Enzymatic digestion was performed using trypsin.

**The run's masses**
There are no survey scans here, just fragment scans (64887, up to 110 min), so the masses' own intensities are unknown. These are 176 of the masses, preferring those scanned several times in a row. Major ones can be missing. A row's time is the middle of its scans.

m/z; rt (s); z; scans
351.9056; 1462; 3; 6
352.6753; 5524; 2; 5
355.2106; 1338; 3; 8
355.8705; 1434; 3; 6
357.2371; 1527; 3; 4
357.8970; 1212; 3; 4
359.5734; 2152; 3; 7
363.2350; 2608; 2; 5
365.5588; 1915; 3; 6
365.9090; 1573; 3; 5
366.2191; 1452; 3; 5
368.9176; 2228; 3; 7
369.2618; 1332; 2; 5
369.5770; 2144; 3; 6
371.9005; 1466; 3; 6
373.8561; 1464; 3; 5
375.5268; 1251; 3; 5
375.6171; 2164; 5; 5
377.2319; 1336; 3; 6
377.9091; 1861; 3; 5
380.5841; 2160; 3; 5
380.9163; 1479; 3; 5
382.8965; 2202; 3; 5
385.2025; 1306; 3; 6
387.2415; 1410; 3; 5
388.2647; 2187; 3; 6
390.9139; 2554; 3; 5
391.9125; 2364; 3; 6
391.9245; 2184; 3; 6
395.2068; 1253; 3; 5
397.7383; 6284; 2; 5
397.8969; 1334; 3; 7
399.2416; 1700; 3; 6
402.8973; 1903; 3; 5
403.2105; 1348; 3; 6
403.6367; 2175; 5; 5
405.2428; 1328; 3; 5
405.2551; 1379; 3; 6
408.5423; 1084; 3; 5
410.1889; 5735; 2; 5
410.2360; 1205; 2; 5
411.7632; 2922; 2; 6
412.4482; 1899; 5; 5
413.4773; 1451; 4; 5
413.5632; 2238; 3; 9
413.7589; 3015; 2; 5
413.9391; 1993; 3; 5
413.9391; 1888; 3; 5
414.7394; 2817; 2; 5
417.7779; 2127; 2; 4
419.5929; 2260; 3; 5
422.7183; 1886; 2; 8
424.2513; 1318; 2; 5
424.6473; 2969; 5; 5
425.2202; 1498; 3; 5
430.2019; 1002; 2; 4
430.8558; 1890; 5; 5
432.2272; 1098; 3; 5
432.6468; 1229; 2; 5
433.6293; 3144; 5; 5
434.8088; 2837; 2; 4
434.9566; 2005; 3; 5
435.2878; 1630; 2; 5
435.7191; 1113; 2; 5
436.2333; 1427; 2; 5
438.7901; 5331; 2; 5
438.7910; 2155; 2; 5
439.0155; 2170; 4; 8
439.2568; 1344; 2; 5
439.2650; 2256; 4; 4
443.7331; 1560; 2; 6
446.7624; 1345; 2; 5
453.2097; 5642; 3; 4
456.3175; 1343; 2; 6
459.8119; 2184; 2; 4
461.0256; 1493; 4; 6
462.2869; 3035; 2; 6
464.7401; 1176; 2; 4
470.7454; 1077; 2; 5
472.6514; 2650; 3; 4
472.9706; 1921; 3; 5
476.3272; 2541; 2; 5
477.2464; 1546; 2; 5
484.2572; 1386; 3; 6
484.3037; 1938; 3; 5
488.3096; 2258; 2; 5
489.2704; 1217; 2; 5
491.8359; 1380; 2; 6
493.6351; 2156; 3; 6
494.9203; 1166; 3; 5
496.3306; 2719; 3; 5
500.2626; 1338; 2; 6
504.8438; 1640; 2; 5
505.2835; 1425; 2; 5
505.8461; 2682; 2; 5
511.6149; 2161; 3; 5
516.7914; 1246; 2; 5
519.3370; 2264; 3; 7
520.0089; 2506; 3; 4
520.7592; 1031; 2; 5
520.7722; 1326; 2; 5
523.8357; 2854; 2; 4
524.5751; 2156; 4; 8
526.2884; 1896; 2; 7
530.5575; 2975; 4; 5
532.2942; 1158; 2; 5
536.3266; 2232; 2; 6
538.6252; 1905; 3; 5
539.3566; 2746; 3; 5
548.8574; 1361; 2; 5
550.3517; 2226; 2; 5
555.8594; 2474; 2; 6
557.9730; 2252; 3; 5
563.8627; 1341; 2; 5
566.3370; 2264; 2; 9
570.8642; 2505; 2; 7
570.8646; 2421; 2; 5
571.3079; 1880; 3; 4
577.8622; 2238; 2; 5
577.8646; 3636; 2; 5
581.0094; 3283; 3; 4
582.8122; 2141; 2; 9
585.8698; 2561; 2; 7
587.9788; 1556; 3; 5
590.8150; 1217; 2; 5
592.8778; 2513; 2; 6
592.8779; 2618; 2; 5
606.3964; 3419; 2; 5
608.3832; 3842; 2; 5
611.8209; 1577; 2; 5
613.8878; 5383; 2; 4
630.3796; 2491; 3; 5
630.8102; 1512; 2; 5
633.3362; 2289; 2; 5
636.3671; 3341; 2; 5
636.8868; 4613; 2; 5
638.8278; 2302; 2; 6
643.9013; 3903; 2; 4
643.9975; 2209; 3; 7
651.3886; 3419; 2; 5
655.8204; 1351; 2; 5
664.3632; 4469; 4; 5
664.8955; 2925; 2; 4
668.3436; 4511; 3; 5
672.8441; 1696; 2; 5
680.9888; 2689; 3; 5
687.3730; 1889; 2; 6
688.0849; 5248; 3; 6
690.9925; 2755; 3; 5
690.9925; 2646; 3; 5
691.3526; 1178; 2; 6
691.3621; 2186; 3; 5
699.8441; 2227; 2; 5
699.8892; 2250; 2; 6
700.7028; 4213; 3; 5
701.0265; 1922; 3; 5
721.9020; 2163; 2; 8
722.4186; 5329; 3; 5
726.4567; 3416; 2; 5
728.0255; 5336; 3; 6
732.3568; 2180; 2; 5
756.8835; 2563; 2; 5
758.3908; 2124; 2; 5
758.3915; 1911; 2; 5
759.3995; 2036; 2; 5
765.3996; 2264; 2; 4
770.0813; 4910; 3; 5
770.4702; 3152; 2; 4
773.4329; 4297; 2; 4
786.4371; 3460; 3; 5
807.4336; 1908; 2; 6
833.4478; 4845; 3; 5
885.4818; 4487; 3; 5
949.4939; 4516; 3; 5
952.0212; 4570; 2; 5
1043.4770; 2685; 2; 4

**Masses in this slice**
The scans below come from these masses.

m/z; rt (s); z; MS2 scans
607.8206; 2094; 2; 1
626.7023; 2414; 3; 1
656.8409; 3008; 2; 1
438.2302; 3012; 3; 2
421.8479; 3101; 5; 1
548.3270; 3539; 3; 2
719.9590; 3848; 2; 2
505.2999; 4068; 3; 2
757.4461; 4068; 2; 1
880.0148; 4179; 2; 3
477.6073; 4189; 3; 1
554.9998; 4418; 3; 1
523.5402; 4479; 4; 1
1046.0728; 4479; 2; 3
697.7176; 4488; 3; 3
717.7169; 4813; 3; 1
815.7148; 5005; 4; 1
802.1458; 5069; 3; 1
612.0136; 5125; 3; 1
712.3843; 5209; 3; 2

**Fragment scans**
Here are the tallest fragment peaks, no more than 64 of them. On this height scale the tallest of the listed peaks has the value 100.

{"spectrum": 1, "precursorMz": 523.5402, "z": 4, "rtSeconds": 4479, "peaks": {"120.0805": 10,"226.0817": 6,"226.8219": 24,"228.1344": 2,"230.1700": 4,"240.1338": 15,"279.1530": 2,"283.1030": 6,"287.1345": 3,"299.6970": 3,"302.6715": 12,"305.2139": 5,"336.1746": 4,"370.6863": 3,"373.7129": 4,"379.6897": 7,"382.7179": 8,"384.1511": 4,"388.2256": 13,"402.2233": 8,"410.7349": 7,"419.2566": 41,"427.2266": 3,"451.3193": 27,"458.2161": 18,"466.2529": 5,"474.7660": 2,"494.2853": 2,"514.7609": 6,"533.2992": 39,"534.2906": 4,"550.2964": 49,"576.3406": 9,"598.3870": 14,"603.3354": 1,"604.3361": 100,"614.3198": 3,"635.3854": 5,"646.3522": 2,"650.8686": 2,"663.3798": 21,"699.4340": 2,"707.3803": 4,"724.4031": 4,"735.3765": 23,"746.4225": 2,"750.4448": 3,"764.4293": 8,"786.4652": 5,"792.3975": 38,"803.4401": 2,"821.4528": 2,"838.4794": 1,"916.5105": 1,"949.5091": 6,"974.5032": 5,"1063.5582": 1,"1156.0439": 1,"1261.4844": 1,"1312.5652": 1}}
Suggested sequence: (+304.21)-NMLTGQNLESTFK(+304.21)
Confidence in the match: almost certain
What each peak is: 550.2964 b2; 419.2566 b1; 451.3193 y1; 663.3798 b3; 598.3870 y2; 120.0805 imm. F; 764.4293 b4; 949.5091 b6; 635.3854 a3; 786.4652 y4; 305.2139 cleaved tag; 299.6970 y2^2; 287.1345 internal TGQ; 746.4225 b4-H2O; 821.4528 b5; 803.4401 b5-H2O; 699.4340 y3; 646.3522 b3-NH3; 1063.5582 b7

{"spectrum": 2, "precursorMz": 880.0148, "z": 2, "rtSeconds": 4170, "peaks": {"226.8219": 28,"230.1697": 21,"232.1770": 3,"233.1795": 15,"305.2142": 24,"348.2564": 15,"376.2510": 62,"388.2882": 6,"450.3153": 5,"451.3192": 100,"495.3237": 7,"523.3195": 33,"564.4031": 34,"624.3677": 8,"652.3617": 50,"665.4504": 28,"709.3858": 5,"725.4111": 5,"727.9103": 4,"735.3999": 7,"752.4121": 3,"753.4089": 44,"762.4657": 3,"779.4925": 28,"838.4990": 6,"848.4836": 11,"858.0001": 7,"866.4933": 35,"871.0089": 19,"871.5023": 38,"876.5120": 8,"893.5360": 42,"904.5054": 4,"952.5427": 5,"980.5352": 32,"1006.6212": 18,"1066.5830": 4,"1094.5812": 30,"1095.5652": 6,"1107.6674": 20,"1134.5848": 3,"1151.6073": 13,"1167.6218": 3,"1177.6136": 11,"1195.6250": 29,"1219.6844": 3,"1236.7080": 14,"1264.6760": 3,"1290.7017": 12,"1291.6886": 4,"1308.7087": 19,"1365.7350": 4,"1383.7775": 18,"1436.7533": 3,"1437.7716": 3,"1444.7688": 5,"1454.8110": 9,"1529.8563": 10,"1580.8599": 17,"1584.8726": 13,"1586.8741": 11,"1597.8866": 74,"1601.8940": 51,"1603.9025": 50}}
Suggested sequence: (+304.21)-AFETLNNTIK(+304.21)
Confidence in the match: almost certain
What each peak is: 451.3192 y1; 376.2510 b1; 652.3617 b3; 753.4089 b4; 893.5360 y5; 871.5023 prec-NH3^2; 866.4933 b5; 564.4031 y2; 523.3195 b2; 980.5352 b6; 1094.5812 b7; 1195.6250 b8; 665.4504 y3; 779.4925 y4; 305.2142 cleaved tag; 1107.6674 y7; 1308.7087 b9; 871.0089 prec-H2O^2; 1383.7775 y9; 1006.6212 y6; 348.2564 a1; 1236.7080 y8; 1290.7017 b9-H2O; 1177.6136 b8-H2O; 848.4836 b5-H2O; 624.3677 a3; 876.5120 y5-NH3; 735.3999 b4-H2O; 495.3237 a2; 838.4990 a5; 952.5427 a6; 725.4111 a4; 1291.6886 b9-NH3; 1066.5830 a7; 762.4657 y4-NH3; 1219.6844 y8-NH3

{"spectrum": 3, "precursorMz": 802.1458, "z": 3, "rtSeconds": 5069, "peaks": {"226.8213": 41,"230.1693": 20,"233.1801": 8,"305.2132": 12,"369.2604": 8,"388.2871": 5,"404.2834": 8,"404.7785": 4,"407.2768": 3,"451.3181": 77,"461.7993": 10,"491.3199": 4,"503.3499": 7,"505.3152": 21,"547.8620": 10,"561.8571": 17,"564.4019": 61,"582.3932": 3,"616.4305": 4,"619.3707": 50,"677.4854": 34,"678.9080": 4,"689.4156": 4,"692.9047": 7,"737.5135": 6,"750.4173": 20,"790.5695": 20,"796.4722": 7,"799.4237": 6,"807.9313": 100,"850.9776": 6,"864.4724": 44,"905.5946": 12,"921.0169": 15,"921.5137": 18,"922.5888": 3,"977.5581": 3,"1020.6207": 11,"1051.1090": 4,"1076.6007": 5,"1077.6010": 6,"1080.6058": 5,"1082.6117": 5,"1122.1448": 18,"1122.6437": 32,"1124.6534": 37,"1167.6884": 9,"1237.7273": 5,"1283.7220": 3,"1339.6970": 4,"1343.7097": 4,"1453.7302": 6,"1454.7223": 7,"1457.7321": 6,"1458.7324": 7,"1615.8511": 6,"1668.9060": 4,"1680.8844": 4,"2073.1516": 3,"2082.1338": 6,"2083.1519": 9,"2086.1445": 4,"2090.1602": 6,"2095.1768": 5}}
Suggested sequence: (+304.21)-K(+304.21)ANSLDFDDLLLK(+304.21)
Confidence in the match: almost certain
What each peak is: 807.9313 b9^2; 451.3181 y1; 564.4019 y2; 619.3707 b6^2; 864.4724 b10^2; 677.4854 y3; 505.3152 b4^2; 750.4173 b8^2; 790.5695 y4; 921.5137 b11^2 isotope; 561.8571 b5^2; 921.0169 b11^2; 905.5946 y5; 305.2132 cleaved tag; 1020.6207 y6; 461.7993 b3^2; 1167.6884 y7; 369.2604 b1^2; 796.4722 prec-NH3^3; 692.9047 b7^2; 737.5135 b1; 799.4237 b9-NH3^2; 1237.7273 b6; 404.7785 b2^2; 977.5581 b12^2; 922.5888 b3

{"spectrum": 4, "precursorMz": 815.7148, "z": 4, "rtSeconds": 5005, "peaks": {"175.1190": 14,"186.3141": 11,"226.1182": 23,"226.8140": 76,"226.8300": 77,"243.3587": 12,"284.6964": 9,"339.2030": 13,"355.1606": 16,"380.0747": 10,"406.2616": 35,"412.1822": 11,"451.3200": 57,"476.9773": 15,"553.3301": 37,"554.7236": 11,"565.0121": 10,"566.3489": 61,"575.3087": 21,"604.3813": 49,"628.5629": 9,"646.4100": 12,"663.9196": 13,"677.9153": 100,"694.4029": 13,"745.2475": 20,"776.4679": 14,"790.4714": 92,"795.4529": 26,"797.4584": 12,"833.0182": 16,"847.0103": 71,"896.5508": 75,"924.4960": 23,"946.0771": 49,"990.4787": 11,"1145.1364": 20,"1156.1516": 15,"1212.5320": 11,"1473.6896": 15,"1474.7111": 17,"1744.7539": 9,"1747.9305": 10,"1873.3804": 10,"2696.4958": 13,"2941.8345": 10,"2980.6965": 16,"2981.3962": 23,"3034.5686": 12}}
Suggested sequence: (+304.21)-ELVEK(+304.21)FPQIVVYGPQETQDK(+304.21)
Confidence in the match: almost certain
What each peak is: 677.9153 b6^2; 790.4714 b8^2; 896.5508 b10^2; 847.0103 b9^2; 566.3489 y2; 451.3200 y1; 946.0771 b11^2; 604.3813 b5^2; 406.2616 a1; 795.4529 y4; 226.1182 internal PQ; 924.4960 y5; 575.3087 y7^2; 355.1606 internal PQE; 339.2030 internal PQI; 694.4029 y3; 2696.4958 y18-NH3; 646.4100 b3; 412.1822 internal GPQE

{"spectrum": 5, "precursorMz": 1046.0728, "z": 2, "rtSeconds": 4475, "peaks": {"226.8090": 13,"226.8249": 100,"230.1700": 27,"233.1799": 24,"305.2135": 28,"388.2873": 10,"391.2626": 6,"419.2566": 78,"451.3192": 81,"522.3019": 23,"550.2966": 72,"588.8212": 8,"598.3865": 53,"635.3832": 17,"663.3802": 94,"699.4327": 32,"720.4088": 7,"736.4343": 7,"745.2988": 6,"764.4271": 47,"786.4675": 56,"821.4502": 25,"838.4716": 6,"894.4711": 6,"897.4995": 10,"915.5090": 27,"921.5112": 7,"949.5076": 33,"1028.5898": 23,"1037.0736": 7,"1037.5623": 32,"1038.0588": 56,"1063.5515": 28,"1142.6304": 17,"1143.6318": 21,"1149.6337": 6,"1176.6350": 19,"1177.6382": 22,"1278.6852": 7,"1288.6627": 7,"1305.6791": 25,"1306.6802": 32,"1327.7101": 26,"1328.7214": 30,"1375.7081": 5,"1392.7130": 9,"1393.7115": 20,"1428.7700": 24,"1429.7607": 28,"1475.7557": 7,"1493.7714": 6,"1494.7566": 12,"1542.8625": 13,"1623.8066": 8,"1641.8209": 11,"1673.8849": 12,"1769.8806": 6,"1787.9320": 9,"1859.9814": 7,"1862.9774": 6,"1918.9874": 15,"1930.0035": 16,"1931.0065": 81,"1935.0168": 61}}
The same neutral mass as scan 1, at another charge and at about the same time. The peaks in common include that scan's b4, b5, b6, b7, y1, y2, y3 and y4.
Suggested sequence: (+304.21)-NMLTGQNLESTFK(+304.21)
Confidence in the match: almost certain
What each peak is: 663.3802 b3; 451.3192 y1; 419.2566 b1; 550.2966 b2; 1038.0588 prec-NH3^2 isotope; 786.4675 y4; 598.3865 y2; 764.4271 b4; 949.5076 b6; 1037.5623 prec-NH3^2; 699.4327 y3; 1306.6802 b9 isotope; 1328.7214 y9 isotope; 1063.5515 b7; 305.2135 cleaved tag; 915.5090 y5; 1327.7101 y9; 1305.6791 b9; 821.4502 b5; 1428.7700 y10; 522.3019 a2; 1028.5898 y6; 1177.6382 b8 isotope; 1143.6318 y7 isotope; 1176.6350 b8; 1142.6304 y7; 635.3832 a3; 897.4995 y5-H2O; 1392.7130 b10; 1623.8066 b12-NH3; 736.4343 a4; 1475.7557 b11-H2O; 1037.0736 prec-H2O^2; 921.5112 a6; 391.2626 a1

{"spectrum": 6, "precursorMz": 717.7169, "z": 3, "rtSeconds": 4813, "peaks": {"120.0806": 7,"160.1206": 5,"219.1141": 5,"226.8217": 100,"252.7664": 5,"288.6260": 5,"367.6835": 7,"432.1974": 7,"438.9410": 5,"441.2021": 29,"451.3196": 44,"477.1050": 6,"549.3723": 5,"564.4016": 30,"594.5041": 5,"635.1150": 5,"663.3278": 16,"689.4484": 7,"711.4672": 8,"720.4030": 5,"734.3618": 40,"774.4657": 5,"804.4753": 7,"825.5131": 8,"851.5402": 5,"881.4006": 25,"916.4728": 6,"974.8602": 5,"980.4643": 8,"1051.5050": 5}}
Suggested sequence: (+304.21)-QDDAM(+15.99)VAFQNFIK(+304.21)
Confidence in the match: almost certain
What each peak is: 451.3196 y1; 734.3618 b4; 564.4016 y2; 881.4006 b5; 663.3278 b3; 825.5131 y4; 711.4672 y3; 980.4643 b6; 120.0806 imm. F; 916.4728 b6-CH4SO; 1051.5050 b7; 219.1141 internal AF

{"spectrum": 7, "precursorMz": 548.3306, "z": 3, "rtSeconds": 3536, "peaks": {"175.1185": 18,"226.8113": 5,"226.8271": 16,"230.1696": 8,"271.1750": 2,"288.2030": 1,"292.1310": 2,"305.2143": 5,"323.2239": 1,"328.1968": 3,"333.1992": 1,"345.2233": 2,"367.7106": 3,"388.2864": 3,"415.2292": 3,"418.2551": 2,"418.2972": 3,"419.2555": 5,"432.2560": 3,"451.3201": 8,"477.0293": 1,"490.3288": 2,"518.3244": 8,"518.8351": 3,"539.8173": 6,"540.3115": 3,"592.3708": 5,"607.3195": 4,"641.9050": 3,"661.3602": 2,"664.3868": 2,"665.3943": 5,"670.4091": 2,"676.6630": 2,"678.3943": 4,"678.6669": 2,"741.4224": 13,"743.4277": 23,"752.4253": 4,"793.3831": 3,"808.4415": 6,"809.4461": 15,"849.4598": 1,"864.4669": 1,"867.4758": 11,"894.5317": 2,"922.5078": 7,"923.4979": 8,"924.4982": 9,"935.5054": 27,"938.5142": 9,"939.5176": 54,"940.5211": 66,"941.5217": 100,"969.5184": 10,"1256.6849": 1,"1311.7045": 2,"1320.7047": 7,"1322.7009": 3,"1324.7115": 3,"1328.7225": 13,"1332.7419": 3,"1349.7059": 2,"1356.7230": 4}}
Suggested sequence: (+304.21)-K(+304.21)LGEFVGER
Confidence in the match: highly likely
What each peak is: 175.1185 y1; 305.2143 cleaved tag; 592.3708 b5^2; 607.3195 y5; 518.8351 b4^2; 641.9050 b6^2; 793.3831 y7; 670.4091 b7^2

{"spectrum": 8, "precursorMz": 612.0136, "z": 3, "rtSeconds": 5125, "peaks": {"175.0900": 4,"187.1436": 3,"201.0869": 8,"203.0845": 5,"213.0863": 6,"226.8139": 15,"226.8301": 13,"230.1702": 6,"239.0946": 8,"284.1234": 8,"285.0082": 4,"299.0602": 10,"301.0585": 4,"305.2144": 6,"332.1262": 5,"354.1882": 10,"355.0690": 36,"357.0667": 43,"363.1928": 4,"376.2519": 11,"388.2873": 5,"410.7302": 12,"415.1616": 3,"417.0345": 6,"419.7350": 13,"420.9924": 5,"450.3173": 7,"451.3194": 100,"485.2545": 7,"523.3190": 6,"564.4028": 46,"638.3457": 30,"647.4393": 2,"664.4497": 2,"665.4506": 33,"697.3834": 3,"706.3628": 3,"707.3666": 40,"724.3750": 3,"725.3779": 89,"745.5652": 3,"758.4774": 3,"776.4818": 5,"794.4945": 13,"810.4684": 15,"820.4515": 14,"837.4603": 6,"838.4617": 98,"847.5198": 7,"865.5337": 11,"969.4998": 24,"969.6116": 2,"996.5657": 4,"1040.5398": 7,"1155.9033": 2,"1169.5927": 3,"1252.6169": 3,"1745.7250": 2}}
Suggested sequence: (+304.21)-AFDSIMAETLK(+304.21)
Confidence in the match: almost certain
What each peak is: 451.3194 y1; 838.4617 b5; 725.3779 b4; 564.4028 y2; 707.3666 b4-H2O; 665.4506 y3; 638.3457 b3; 969.4998 b6; 810.4684 a5; 820.4515 b5-H2O; 794.4945 y4; 376.2519 b1; 865.5337 y5; 201.0869 internal AE; 847.5198 y5-H2O; 1040.5398 b7; 523.3190 b2; 305.2144 cleaved tag; 332.1262 internal MAE; 776.4818 y4-H2O; 203.0845 internal MA; 175.0900 internal MA-CO; 996.5657 y6; 697.3834 a4; 1252.6169 b9-H2O; 647.4393 y3-H2O

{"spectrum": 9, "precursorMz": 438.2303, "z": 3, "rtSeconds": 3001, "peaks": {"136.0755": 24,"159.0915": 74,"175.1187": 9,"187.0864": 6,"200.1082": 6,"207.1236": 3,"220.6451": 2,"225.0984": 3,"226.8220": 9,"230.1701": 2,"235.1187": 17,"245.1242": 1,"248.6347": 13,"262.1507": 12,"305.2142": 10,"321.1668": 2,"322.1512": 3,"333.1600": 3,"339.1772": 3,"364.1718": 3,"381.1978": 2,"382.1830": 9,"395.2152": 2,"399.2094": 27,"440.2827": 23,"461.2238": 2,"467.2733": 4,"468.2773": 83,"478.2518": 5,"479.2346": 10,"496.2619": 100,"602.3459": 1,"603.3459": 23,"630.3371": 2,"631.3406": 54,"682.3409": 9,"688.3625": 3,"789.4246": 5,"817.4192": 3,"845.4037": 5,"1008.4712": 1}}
Suggested sequence: (+304.21)-YYWPHSR
Confidence in the match: almost certain
What each peak is: 496.2619 y4; 468.2773 b1; 159.0915 imm. W; 631.3406 b2; 399.2094 y3; 136.0755 imm. Y; 440.2827 a1; 603.3459 a2; 235.1187 internal PH; 248.6347 y4^2; 262.1507 y2; 479.2346 y4-NH3; 305.2142 cleaved tag; 682.3409 y5; 382.1830 y3-NH3; 175.1187 y1; 200.1082 y3^2; 845.4037 y6; 478.2518 y4-H2O; 789.4246 a3; 207.1236 internal PH-CO; 333.1600 y5-NH3^2; 817.4192 b3; 225.0984 internal HS; 322.1512 internal PHS; 381.1978 y3-H2O; 245.1242 y2-NH3

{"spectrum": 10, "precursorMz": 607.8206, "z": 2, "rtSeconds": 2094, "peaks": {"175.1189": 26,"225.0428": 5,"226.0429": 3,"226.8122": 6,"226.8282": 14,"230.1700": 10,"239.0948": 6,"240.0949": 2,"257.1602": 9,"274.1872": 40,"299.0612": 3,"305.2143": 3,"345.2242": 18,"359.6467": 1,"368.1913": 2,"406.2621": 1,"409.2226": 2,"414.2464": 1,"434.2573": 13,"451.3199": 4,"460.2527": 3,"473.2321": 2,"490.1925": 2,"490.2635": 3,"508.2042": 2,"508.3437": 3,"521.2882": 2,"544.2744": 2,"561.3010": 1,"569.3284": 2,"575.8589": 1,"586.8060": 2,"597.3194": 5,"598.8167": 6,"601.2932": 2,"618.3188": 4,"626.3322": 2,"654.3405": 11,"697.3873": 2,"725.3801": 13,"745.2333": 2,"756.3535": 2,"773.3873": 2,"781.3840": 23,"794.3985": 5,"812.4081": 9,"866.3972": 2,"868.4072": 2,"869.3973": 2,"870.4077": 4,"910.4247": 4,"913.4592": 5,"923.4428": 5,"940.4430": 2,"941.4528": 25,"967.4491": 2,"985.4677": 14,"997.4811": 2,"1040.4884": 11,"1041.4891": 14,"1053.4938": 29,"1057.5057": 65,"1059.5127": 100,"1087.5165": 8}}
Suggested sequence: (+304.21)-EYGASEVR
Confidence in the match: almost certain
What each peak is: 274.1872 y2; 175.1189 y1; 941.4528 b6; 781.3840 y7; 725.3801 b4; 434.2573 b1; 654.3405 b3; 812.4081 b5; 257.1602 y2-NH3; 598.8167 prec-H2O^2; 794.3985 b5-H2O; 597.3194 b2; 923.4428 b6-H2O; 913.4592 a6; 618.3188 y6; 305.2143 cleaved tag; 490.2635 y4; 697.3873 a4; 544.2744 y5-NH3; 473.2321 y4-NH3; 601.2932 y6-NH3; 569.3284 a2; 561.3010 y5; 406.2621 a1

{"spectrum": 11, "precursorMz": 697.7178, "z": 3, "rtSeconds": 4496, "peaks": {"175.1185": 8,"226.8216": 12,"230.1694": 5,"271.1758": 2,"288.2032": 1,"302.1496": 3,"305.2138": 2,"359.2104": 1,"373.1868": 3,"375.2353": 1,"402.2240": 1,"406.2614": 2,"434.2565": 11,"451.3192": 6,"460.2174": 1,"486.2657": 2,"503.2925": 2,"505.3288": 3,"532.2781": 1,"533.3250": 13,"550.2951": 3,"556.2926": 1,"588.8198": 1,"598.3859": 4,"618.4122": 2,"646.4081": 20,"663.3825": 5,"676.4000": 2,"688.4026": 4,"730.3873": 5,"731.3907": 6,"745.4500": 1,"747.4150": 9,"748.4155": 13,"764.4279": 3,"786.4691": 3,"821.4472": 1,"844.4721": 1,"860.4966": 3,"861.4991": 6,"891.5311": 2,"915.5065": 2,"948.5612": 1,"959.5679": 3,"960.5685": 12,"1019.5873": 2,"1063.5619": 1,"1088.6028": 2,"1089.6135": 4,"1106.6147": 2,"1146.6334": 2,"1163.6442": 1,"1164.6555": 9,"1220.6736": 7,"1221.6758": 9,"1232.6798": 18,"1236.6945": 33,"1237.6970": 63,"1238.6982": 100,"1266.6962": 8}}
The same neutral mass as scan 1, at another charge and at about the same time. Shared peaks include scan 1's b2, b3, b4, b5, b7, y1, y2 and y4.
Suggested sequence: (+304.21)-NMLTGQNLESTFK(+304.21)
Confidence in the match: highly likely
What each peak is: 451.3192 y1; 663.3825 b3; 598.3859 y2; 786.4691 y4; 764.4279 b4; 550.2951 b2; 305.2138 cleaved tag; 915.5065 y5; 1063.5619 b7; 821.4472 b5; 532.2781 b2-H2O
Likely interfering peptide: (+304.21)-EVIPFGASLR (2+), giving 175.1185 y1; 288.2032 y2; 375.2353 y3; 503.2925 y5; 533.3250 b2; 646.4081 b3; 747.4150 y7; 860.4966 y8; 959.5679 y9

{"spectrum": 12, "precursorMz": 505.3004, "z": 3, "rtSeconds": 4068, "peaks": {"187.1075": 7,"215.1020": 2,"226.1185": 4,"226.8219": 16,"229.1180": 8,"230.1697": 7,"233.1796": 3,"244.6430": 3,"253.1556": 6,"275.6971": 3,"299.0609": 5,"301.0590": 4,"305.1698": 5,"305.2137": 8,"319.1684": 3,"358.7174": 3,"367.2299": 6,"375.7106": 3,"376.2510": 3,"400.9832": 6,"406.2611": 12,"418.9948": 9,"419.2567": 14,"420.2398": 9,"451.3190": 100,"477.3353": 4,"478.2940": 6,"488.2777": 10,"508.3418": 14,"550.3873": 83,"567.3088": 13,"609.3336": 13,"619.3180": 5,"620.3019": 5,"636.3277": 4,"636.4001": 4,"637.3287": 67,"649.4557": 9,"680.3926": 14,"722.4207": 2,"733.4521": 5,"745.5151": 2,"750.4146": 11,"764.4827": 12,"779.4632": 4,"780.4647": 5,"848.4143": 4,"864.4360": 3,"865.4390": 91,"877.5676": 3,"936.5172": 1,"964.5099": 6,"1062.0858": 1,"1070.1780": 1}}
Suggested sequence: (+304.21)-NSMLDVVK(+304.21)
Confidence in the match: almost certain
What each peak is: 451.3190 y1; 865.4390 b5; 550.3873 y2; 637.3287 b3; 419.2567 b1; 609.3336 a3; 764.4827 y4; 750.4146 b4; 488.2777 b2-H2O; 649.4557 y3; 229.1180 internal LD; 305.2137 cleaved tag; 187.1075 internal DV-CO; 964.5099 b6; 478.2940 a2; 619.3180 b3-H2O; 620.3019 b3-NH3; 848.4143 b5-NH3; 275.6971 y2^2; 877.5676 y5; 722.4207 a4; 215.1020 internal DV; 936.5172 a6

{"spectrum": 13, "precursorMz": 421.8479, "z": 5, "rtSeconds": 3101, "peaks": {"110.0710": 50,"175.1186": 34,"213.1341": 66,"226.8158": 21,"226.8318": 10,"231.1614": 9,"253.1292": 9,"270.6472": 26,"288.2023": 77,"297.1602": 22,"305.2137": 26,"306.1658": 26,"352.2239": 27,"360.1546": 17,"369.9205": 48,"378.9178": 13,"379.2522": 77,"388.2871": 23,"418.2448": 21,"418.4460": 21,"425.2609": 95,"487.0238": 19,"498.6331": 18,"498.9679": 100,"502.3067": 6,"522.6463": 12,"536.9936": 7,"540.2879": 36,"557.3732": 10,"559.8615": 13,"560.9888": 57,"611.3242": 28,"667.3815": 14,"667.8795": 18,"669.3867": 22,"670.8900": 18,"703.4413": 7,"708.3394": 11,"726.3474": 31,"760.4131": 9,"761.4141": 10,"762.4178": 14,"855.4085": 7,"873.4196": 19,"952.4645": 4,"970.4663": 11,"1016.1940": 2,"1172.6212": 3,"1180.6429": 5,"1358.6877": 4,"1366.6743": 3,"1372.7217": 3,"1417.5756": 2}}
Suggested sequence: (+304.21)-RLEK(+304.21)PFDADHLR
Confidence in the match: almost certain
What each peak is: 498.9679 b7^3; 425.2609 y3; 379.2522 b4^3; 288.2023 y2; 213.1341 y3^2; 560.9888 b9^3; 110.0710 imm. H; 540.2879 y4; 175.1186 y1; 726.3474 y6; 611.3242 y5; 352.2239 b3^2; 270.6472 y4^2; 305.2137 cleaved tag; 306.1658 y5^2; 297.1602 y5-H2O^2; 418.2448 prec-H2O^5; 418.4460 prec-NH3^5; 873.4196 y7; 360.1546 internal PFD; 559.8615 b4-NH3^2; 522.6463 b8^3; 708.3394 y6-H2O; 970.4663 y8; 557.3732 b2-NH3; 231.1614 b1^2; 703.4413 b3; 855.4085 y7-H2O; 952.4645 y8-H2O

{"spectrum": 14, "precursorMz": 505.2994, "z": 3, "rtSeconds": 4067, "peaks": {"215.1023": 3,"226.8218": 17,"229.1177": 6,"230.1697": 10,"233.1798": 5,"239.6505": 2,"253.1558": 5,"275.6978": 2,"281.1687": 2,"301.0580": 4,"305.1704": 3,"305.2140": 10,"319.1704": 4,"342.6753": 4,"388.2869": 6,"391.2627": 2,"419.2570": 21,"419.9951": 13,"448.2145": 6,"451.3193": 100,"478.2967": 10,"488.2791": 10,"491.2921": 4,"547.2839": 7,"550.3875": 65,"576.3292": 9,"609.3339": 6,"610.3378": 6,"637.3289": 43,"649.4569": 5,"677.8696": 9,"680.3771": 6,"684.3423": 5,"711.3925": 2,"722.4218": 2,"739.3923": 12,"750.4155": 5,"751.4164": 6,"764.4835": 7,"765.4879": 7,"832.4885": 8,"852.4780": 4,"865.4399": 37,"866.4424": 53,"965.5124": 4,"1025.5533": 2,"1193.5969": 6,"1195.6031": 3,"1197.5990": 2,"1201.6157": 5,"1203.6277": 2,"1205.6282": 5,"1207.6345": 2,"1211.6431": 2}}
Same precursor as scan 12 and at about the same time. The peaks in common include scan 12's b3, b4, b5, y1, y2, y2^2, y3 and y4.
Suggested sequence: (+304.21)-NSMLDVVK(+304.21)
Confidence in the match: almost certain
What each peak is: 451.3193 y1; 550.3875 y2; 637.3289 b3; 865.4399 b5; 419.2570 b1; 488.2791 b2-H2O; 305.2140 cleaved tag; 478.2967 a2; 764.4835 y4; 229.1177 internal LD; 609.3339 a3; 649.4569 y3; 750.4155 b4; 215.1023 internal DV; 391.2627 a1; 275.6978 y2^2; 722.4218 a4
Likely interfering peptide: (+304.21)-WILDHVEGSR (3+), giving 319.1704 y3; 448.2145 y4; 547.2839 y5; 684.3423 y6; 832.4885 b4

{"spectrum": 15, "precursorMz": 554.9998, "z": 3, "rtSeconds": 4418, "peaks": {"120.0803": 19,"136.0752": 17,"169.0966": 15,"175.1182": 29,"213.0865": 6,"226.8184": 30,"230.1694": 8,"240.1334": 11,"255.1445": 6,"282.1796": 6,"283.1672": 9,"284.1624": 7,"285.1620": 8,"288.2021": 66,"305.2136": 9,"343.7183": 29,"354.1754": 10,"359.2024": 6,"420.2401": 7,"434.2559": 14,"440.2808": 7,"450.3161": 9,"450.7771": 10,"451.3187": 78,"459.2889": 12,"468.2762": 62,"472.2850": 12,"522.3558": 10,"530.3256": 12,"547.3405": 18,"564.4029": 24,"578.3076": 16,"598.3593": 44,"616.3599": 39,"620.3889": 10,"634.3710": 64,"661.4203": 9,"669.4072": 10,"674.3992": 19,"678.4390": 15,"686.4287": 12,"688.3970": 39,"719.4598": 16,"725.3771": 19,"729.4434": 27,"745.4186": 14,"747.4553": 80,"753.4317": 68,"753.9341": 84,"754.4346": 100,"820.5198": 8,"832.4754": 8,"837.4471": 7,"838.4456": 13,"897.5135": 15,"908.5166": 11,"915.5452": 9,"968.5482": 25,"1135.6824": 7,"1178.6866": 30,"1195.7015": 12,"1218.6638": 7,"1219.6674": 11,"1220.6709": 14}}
Suggested sequence: (+304.21)-YPIALDRIEIR
Confidence in the match: almost certain
What each peak is: 288.2021 y2; 468.2762 b1; 598.3593 y10^2; 688.3970 b9^2; 1178.6866 y10-NH3; 175.1182 y1; 343.7183 y5^2; 968.5482 y8-NH3; 136.0752 imm. Y; 897.5135 y7-NH3; 1195.7015 y10; 686.4287 y5; 530.3256 y4; 669.4072 y5-NH3; 305.2136 cleaved tag; 440.2808 a1; 282.1796 internal PIA
Likely interfering peptide: (+304.21)-ELSLPAANLK(+304.21) (3+), giving 451.3187 y1; 547.3405 b2; 564.4029 y2; 634.3710 b3; 747.4553 b4; 820.5198 y5; 915.5452 b6

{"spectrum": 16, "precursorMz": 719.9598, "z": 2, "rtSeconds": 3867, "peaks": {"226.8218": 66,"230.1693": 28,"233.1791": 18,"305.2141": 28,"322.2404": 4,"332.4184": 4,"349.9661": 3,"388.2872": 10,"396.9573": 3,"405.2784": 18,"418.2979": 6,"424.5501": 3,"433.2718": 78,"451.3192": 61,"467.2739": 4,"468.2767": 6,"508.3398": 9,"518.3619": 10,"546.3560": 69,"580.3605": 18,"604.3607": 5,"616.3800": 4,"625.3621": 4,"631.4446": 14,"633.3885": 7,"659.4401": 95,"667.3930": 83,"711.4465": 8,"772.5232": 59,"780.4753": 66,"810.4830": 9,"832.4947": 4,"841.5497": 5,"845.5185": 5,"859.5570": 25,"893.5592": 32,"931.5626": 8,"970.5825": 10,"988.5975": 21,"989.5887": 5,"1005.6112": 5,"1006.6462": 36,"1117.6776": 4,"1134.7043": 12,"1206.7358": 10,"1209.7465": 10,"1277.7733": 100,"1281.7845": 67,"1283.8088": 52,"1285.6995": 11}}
Suggested sequence: (+304.21)-QLILSEK(+304.21)
Confidence in the match: almost certain
What each peak is: 659.4401 b3; 667.3930 y3; 433.2718 b1; 546.3560 b2; 780.4753 y4; 451.3192 y1; 772.5232 b4; 1006.6462 y6; 893.5592 y5; 305.2141 cleaved tag; 859.5570 b5; 988.5975 b6; 580.3605 y2; 405.2784 a1; 631.4446 a3; 970.5825 b6-H2O; 518.3619 a2; 711.4465 prec-NH3^2; 841.5497 b5-H2O

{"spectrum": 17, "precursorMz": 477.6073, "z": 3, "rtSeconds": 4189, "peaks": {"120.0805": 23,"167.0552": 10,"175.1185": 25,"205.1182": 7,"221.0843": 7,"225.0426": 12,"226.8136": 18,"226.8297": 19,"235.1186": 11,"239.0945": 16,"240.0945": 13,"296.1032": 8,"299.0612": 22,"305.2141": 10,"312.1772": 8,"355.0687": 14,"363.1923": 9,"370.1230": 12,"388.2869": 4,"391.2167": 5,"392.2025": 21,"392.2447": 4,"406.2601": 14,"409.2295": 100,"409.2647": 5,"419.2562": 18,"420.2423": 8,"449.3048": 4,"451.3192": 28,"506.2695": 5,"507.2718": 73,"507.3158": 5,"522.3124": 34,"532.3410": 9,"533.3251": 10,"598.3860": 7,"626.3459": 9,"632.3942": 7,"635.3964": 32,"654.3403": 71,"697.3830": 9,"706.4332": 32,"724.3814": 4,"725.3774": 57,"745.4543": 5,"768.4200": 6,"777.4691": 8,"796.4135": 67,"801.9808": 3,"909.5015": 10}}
Suggested sequence: (+304.21)-SDFAALLPHR
Confidence in the match: almost certain
What each peak is: 409.2295 y3; 507.2718 b2; 654.3403 b3; 796.4135 b5; 725.3774 b4; 522.3124 y4; 635.3964 y5; 706.4332 y6; 175.1185 y1; 120.0805 imm. F; 392.2025 y3-NH3; 235.1186 internal PH; 305.2141 cleaved tag; 909.5015 b6; 626.3459 a3; 697.3830 a4; 777.4691 y7; 312.1772 y2; 205.1182 y3^2; 768.4200 a5; 391.2167 y3-H2O; 392.2447 b1

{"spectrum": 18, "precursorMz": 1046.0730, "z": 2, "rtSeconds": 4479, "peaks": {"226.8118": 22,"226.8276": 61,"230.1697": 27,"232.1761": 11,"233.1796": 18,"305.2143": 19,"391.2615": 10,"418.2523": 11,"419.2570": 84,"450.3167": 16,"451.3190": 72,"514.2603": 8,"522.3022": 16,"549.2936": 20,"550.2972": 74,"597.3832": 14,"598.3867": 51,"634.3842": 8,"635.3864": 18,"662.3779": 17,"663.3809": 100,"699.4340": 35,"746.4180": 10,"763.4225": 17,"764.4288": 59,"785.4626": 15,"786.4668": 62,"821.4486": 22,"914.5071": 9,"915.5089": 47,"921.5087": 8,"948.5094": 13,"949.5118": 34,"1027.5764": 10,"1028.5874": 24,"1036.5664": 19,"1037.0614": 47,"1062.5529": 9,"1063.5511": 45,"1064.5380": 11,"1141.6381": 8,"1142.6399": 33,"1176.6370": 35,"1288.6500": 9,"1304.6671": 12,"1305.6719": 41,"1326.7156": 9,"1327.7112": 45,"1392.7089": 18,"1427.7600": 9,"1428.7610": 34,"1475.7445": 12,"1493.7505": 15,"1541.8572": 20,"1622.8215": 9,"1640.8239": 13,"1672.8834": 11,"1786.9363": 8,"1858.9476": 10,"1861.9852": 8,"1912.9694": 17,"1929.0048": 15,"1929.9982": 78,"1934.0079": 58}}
Same neutral mass as scan 11, in a different charge state and at about the same time. The peaks in common include scan 11's b3, b4, b5, b7, y1, y2, y4 and y5.
Suggested sequence: (+304.21)-NMLTGQNLESTFK(+304.21)
Confidence in the match: almost certain
What each peak is: 663.3809 b3; 419.2570 b1; 550.2972 b2; 451.3190 y1; 786.4668 y4; 764.4288 b4; 598.3867 y2; 915.5089 y5; 1037.0614 prec-H2O^2; 1327.7112 y9; 1063.5511 b7; 1305.6719 b9; 1176.6370 b8; 699.4340 y3; 1428.7610 y10; 949.5118 b6; 1142.6399 y7; 1028.5874 y6; 821.4486 b5; 1541.8572 y11; 305.2143 cleaved tag; 635.3864 a3; 1392.7089 b10; 522.3022 a2; 1493.7505 b11; 1640.8239 b12; 1475.7445 b11-H2O; 1672.8834 y12; 746.4180 b4-H2O; 391.2615 a1; 1622.8215 b12-H2O; 1288.6500 b9-NH3; 921.5087 a6

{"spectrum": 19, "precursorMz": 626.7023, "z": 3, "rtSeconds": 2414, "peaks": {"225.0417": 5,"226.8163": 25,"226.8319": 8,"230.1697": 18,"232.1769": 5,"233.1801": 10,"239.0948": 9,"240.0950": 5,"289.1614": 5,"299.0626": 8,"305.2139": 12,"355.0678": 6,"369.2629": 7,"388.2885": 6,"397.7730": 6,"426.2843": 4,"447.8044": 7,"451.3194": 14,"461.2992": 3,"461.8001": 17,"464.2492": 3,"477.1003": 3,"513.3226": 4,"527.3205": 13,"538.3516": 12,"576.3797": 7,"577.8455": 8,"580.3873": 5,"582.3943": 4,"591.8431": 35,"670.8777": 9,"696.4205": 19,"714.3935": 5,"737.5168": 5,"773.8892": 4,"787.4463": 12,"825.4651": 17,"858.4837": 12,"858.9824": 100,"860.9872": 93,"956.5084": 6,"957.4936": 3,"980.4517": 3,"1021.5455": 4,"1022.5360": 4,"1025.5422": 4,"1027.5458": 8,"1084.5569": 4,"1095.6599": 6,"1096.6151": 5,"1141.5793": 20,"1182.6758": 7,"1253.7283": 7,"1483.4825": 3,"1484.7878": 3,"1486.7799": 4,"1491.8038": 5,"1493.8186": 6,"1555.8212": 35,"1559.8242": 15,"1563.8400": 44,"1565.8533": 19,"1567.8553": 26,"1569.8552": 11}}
Suggested sequence: (+304.21)-K(+304.21)GGAMEASSK(+304.21)
Confidence in the match: almost certain
What each peak is: 591.8431 b6^2; 1141.5793 y9; 696.4205 y4; 825.4651 y5; 461.8001 b4^2; 451.3194 y1; 527.3205 b5^2; 305.2139 cleaved tag; 538.3516 y2; 670.8777 b8^2; 1027.5458 y7; 1253.7283 b7; 369.2629 b1^2; 1182.6758 b6; 956.5084 y6; 397.7730 b2^2; 737.5168 b1; 714.3935 b9^2; 1084.5569 y8; 426.2843 b3^2

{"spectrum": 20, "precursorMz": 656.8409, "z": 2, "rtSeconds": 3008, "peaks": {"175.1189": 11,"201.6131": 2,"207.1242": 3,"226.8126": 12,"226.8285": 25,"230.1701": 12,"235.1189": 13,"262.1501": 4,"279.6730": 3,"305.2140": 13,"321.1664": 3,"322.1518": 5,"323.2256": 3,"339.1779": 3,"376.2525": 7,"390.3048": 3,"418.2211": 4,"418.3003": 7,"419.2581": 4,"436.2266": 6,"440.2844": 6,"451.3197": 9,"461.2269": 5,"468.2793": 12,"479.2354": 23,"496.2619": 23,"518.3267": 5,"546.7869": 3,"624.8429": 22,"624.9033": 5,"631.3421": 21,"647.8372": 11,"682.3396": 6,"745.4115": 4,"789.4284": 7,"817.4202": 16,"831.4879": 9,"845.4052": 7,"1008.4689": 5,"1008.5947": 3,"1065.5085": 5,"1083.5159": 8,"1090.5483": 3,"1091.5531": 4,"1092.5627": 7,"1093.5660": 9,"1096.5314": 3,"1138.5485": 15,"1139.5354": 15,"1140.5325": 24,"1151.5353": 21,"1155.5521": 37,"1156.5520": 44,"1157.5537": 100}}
Same neutral mass as scan 9, at another charge and at about the same time. Shared peaks include that scan's b1, b2, b3, y1, y2, y4, y5 and y6.
Suggested sequence: (+304.21)-YYWPHSR
Confidence in the match: almost certain
What each peak is: 496.2619 y4; 479.2354 y4-NH3; 631.3421 b2; 817.4202 b3; 1138.5485 b6; 305.2140 cleaved tag; 468.2793 b1; 647.8372 prec-H2O^2; 175.1189 y1; 789.4284 a3; 845.4052 y6; 682.3396 y5; 440.2844 a1; 322.1518 internal PHS; 262.1501 y2

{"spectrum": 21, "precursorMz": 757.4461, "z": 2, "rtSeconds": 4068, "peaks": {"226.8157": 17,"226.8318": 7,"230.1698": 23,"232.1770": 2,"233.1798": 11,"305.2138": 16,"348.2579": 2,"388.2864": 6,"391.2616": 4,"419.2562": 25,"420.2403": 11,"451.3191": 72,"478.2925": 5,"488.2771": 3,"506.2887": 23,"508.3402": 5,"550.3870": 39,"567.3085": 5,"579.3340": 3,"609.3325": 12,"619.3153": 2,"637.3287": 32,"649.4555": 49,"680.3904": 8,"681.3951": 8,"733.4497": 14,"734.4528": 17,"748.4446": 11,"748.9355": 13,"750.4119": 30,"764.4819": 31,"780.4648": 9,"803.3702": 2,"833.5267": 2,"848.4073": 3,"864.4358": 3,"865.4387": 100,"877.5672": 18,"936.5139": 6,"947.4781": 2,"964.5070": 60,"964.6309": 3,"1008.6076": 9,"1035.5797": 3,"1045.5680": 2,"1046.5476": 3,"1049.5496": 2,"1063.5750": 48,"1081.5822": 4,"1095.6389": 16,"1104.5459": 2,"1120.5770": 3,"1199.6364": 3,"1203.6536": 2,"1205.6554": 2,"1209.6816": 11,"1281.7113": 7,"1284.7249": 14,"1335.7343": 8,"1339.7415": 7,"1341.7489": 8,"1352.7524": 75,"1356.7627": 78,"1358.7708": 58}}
Same neutral mass as scan 14, at another charge and at about the same time. Recurring here: that scan's b1, b3, b4, b5, y1, y2, y3 and y4.
Suggested sequence: (+304.21)-NSMLDVVK(+304.21)
Confidence in the match: almost certain
What each peak is: 865.4387 b5; 451.3191 y1; 964.5070 b6; 649.4555 y3; 1063.5750 b7; 550.3870 y2; 637.3287 b3; 764.4819 y4; 750.4119 b4; 419.2562 b1; 506.2887 b2; 877.5672 y5; 305.2138 cleaved tag; 1095.6389 y7; 748.9355 prec-NH3^2; 609.3325 a3; 748.4446 prec-H2O^2; 1008.6076 y6; 936.5139 a6; 478.2925 a2; 391.2616 a1; 848.4073 b5-NH3; 1035.5797 a7; 488.2771 b2-H2O; 1046.5476 b7-NH3; 619.3153 b3-H2O; 947.4781 b6-NH3; 1045.5680 b7-H2O

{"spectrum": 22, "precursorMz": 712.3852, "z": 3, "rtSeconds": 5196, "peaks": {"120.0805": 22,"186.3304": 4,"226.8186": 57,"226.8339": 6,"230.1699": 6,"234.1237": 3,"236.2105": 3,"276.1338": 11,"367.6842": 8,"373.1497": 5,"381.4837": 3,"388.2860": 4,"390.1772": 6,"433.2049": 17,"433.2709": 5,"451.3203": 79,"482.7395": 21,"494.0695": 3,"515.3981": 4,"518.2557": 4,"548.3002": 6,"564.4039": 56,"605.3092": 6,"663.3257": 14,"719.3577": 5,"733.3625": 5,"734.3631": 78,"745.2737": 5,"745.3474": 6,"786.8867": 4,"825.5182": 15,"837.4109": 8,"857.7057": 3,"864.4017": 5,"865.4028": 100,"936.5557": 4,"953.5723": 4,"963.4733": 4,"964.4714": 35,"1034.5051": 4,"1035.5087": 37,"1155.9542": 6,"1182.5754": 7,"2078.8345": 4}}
Relative to scan 6, this peptide measures about 16.00 Da lighter. The peaks in common include scan 6's b3, b4, y1, y2 and y4. Shifted by that mass: scan 6's b5 to 865.4028, b6 to 964.4714, b7 to 1035.5087.
Suggested sequence: (+304.21)-QDDAMVAFQNFIK(+304.21)
Confidence in the match: almost certain
What each peak is: 865.4028 b5; 451.3203 y1; 734.3631 b4; 564.4039 y2; 1035.5087 b7; 964.4714 b6; 120.0805 imm. F; 825.5182 y4; 663.3257 b3; 276.1338 internal FQ; 837.4109 a5; 1182.5754 b8; 390.1772 internal FQN; 548.3002 b2; 433.2709 b1; 953.5723 y5

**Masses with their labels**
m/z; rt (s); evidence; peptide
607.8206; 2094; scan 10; (+304.21)-EYGASEVR
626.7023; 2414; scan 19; (+304.21)-K(+304.21)GGAMEASSK(+304.21)
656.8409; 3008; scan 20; (+304.21)-YYWPHSR
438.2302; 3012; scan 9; (+304.21)-YYWPHSR
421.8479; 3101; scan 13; (+304.21)-RLEK(+304.21)PFDADHLR
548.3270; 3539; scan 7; (+304.21)-K(+304.21)LGEFVGER
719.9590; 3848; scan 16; (+304.21)-QLILSEK(+304.21)
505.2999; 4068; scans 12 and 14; (+304.21)-NSMLDVVK(+304.21)
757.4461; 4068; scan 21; (+304.21)-NSMLDVVK(+304.21)
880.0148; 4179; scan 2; (+304.21)-AFETLNNTIK(+304.21)
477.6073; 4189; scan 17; (+304.21)-SDFAALLPHR
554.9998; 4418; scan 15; (+304.21)-YPIALDRIEIR
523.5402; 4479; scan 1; (+304.21)-NMLTGQNLESTFK(+304.21)
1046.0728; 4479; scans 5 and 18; (+304.21)-NMLTGQNLESTFK(+304.21)
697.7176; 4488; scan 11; (+304.21)-NMLTGQNLESTFK(+304.21)
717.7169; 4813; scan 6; (+304.21)-QDDAM(+15.99)VAFQNFIK(+304.21)
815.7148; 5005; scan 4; (+304.21)-ELVEK(+304.21)FPQIVVYGPQETQDK(+304.21)
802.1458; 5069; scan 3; (+304.21)-K(+304.21)ANSLDFDDLLLK(+304.21)
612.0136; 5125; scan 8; (+304.21)-AFDSIMAETLK(+304.21)
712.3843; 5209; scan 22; (+304.21)-QDDAMVAFQNFIK(+304.21)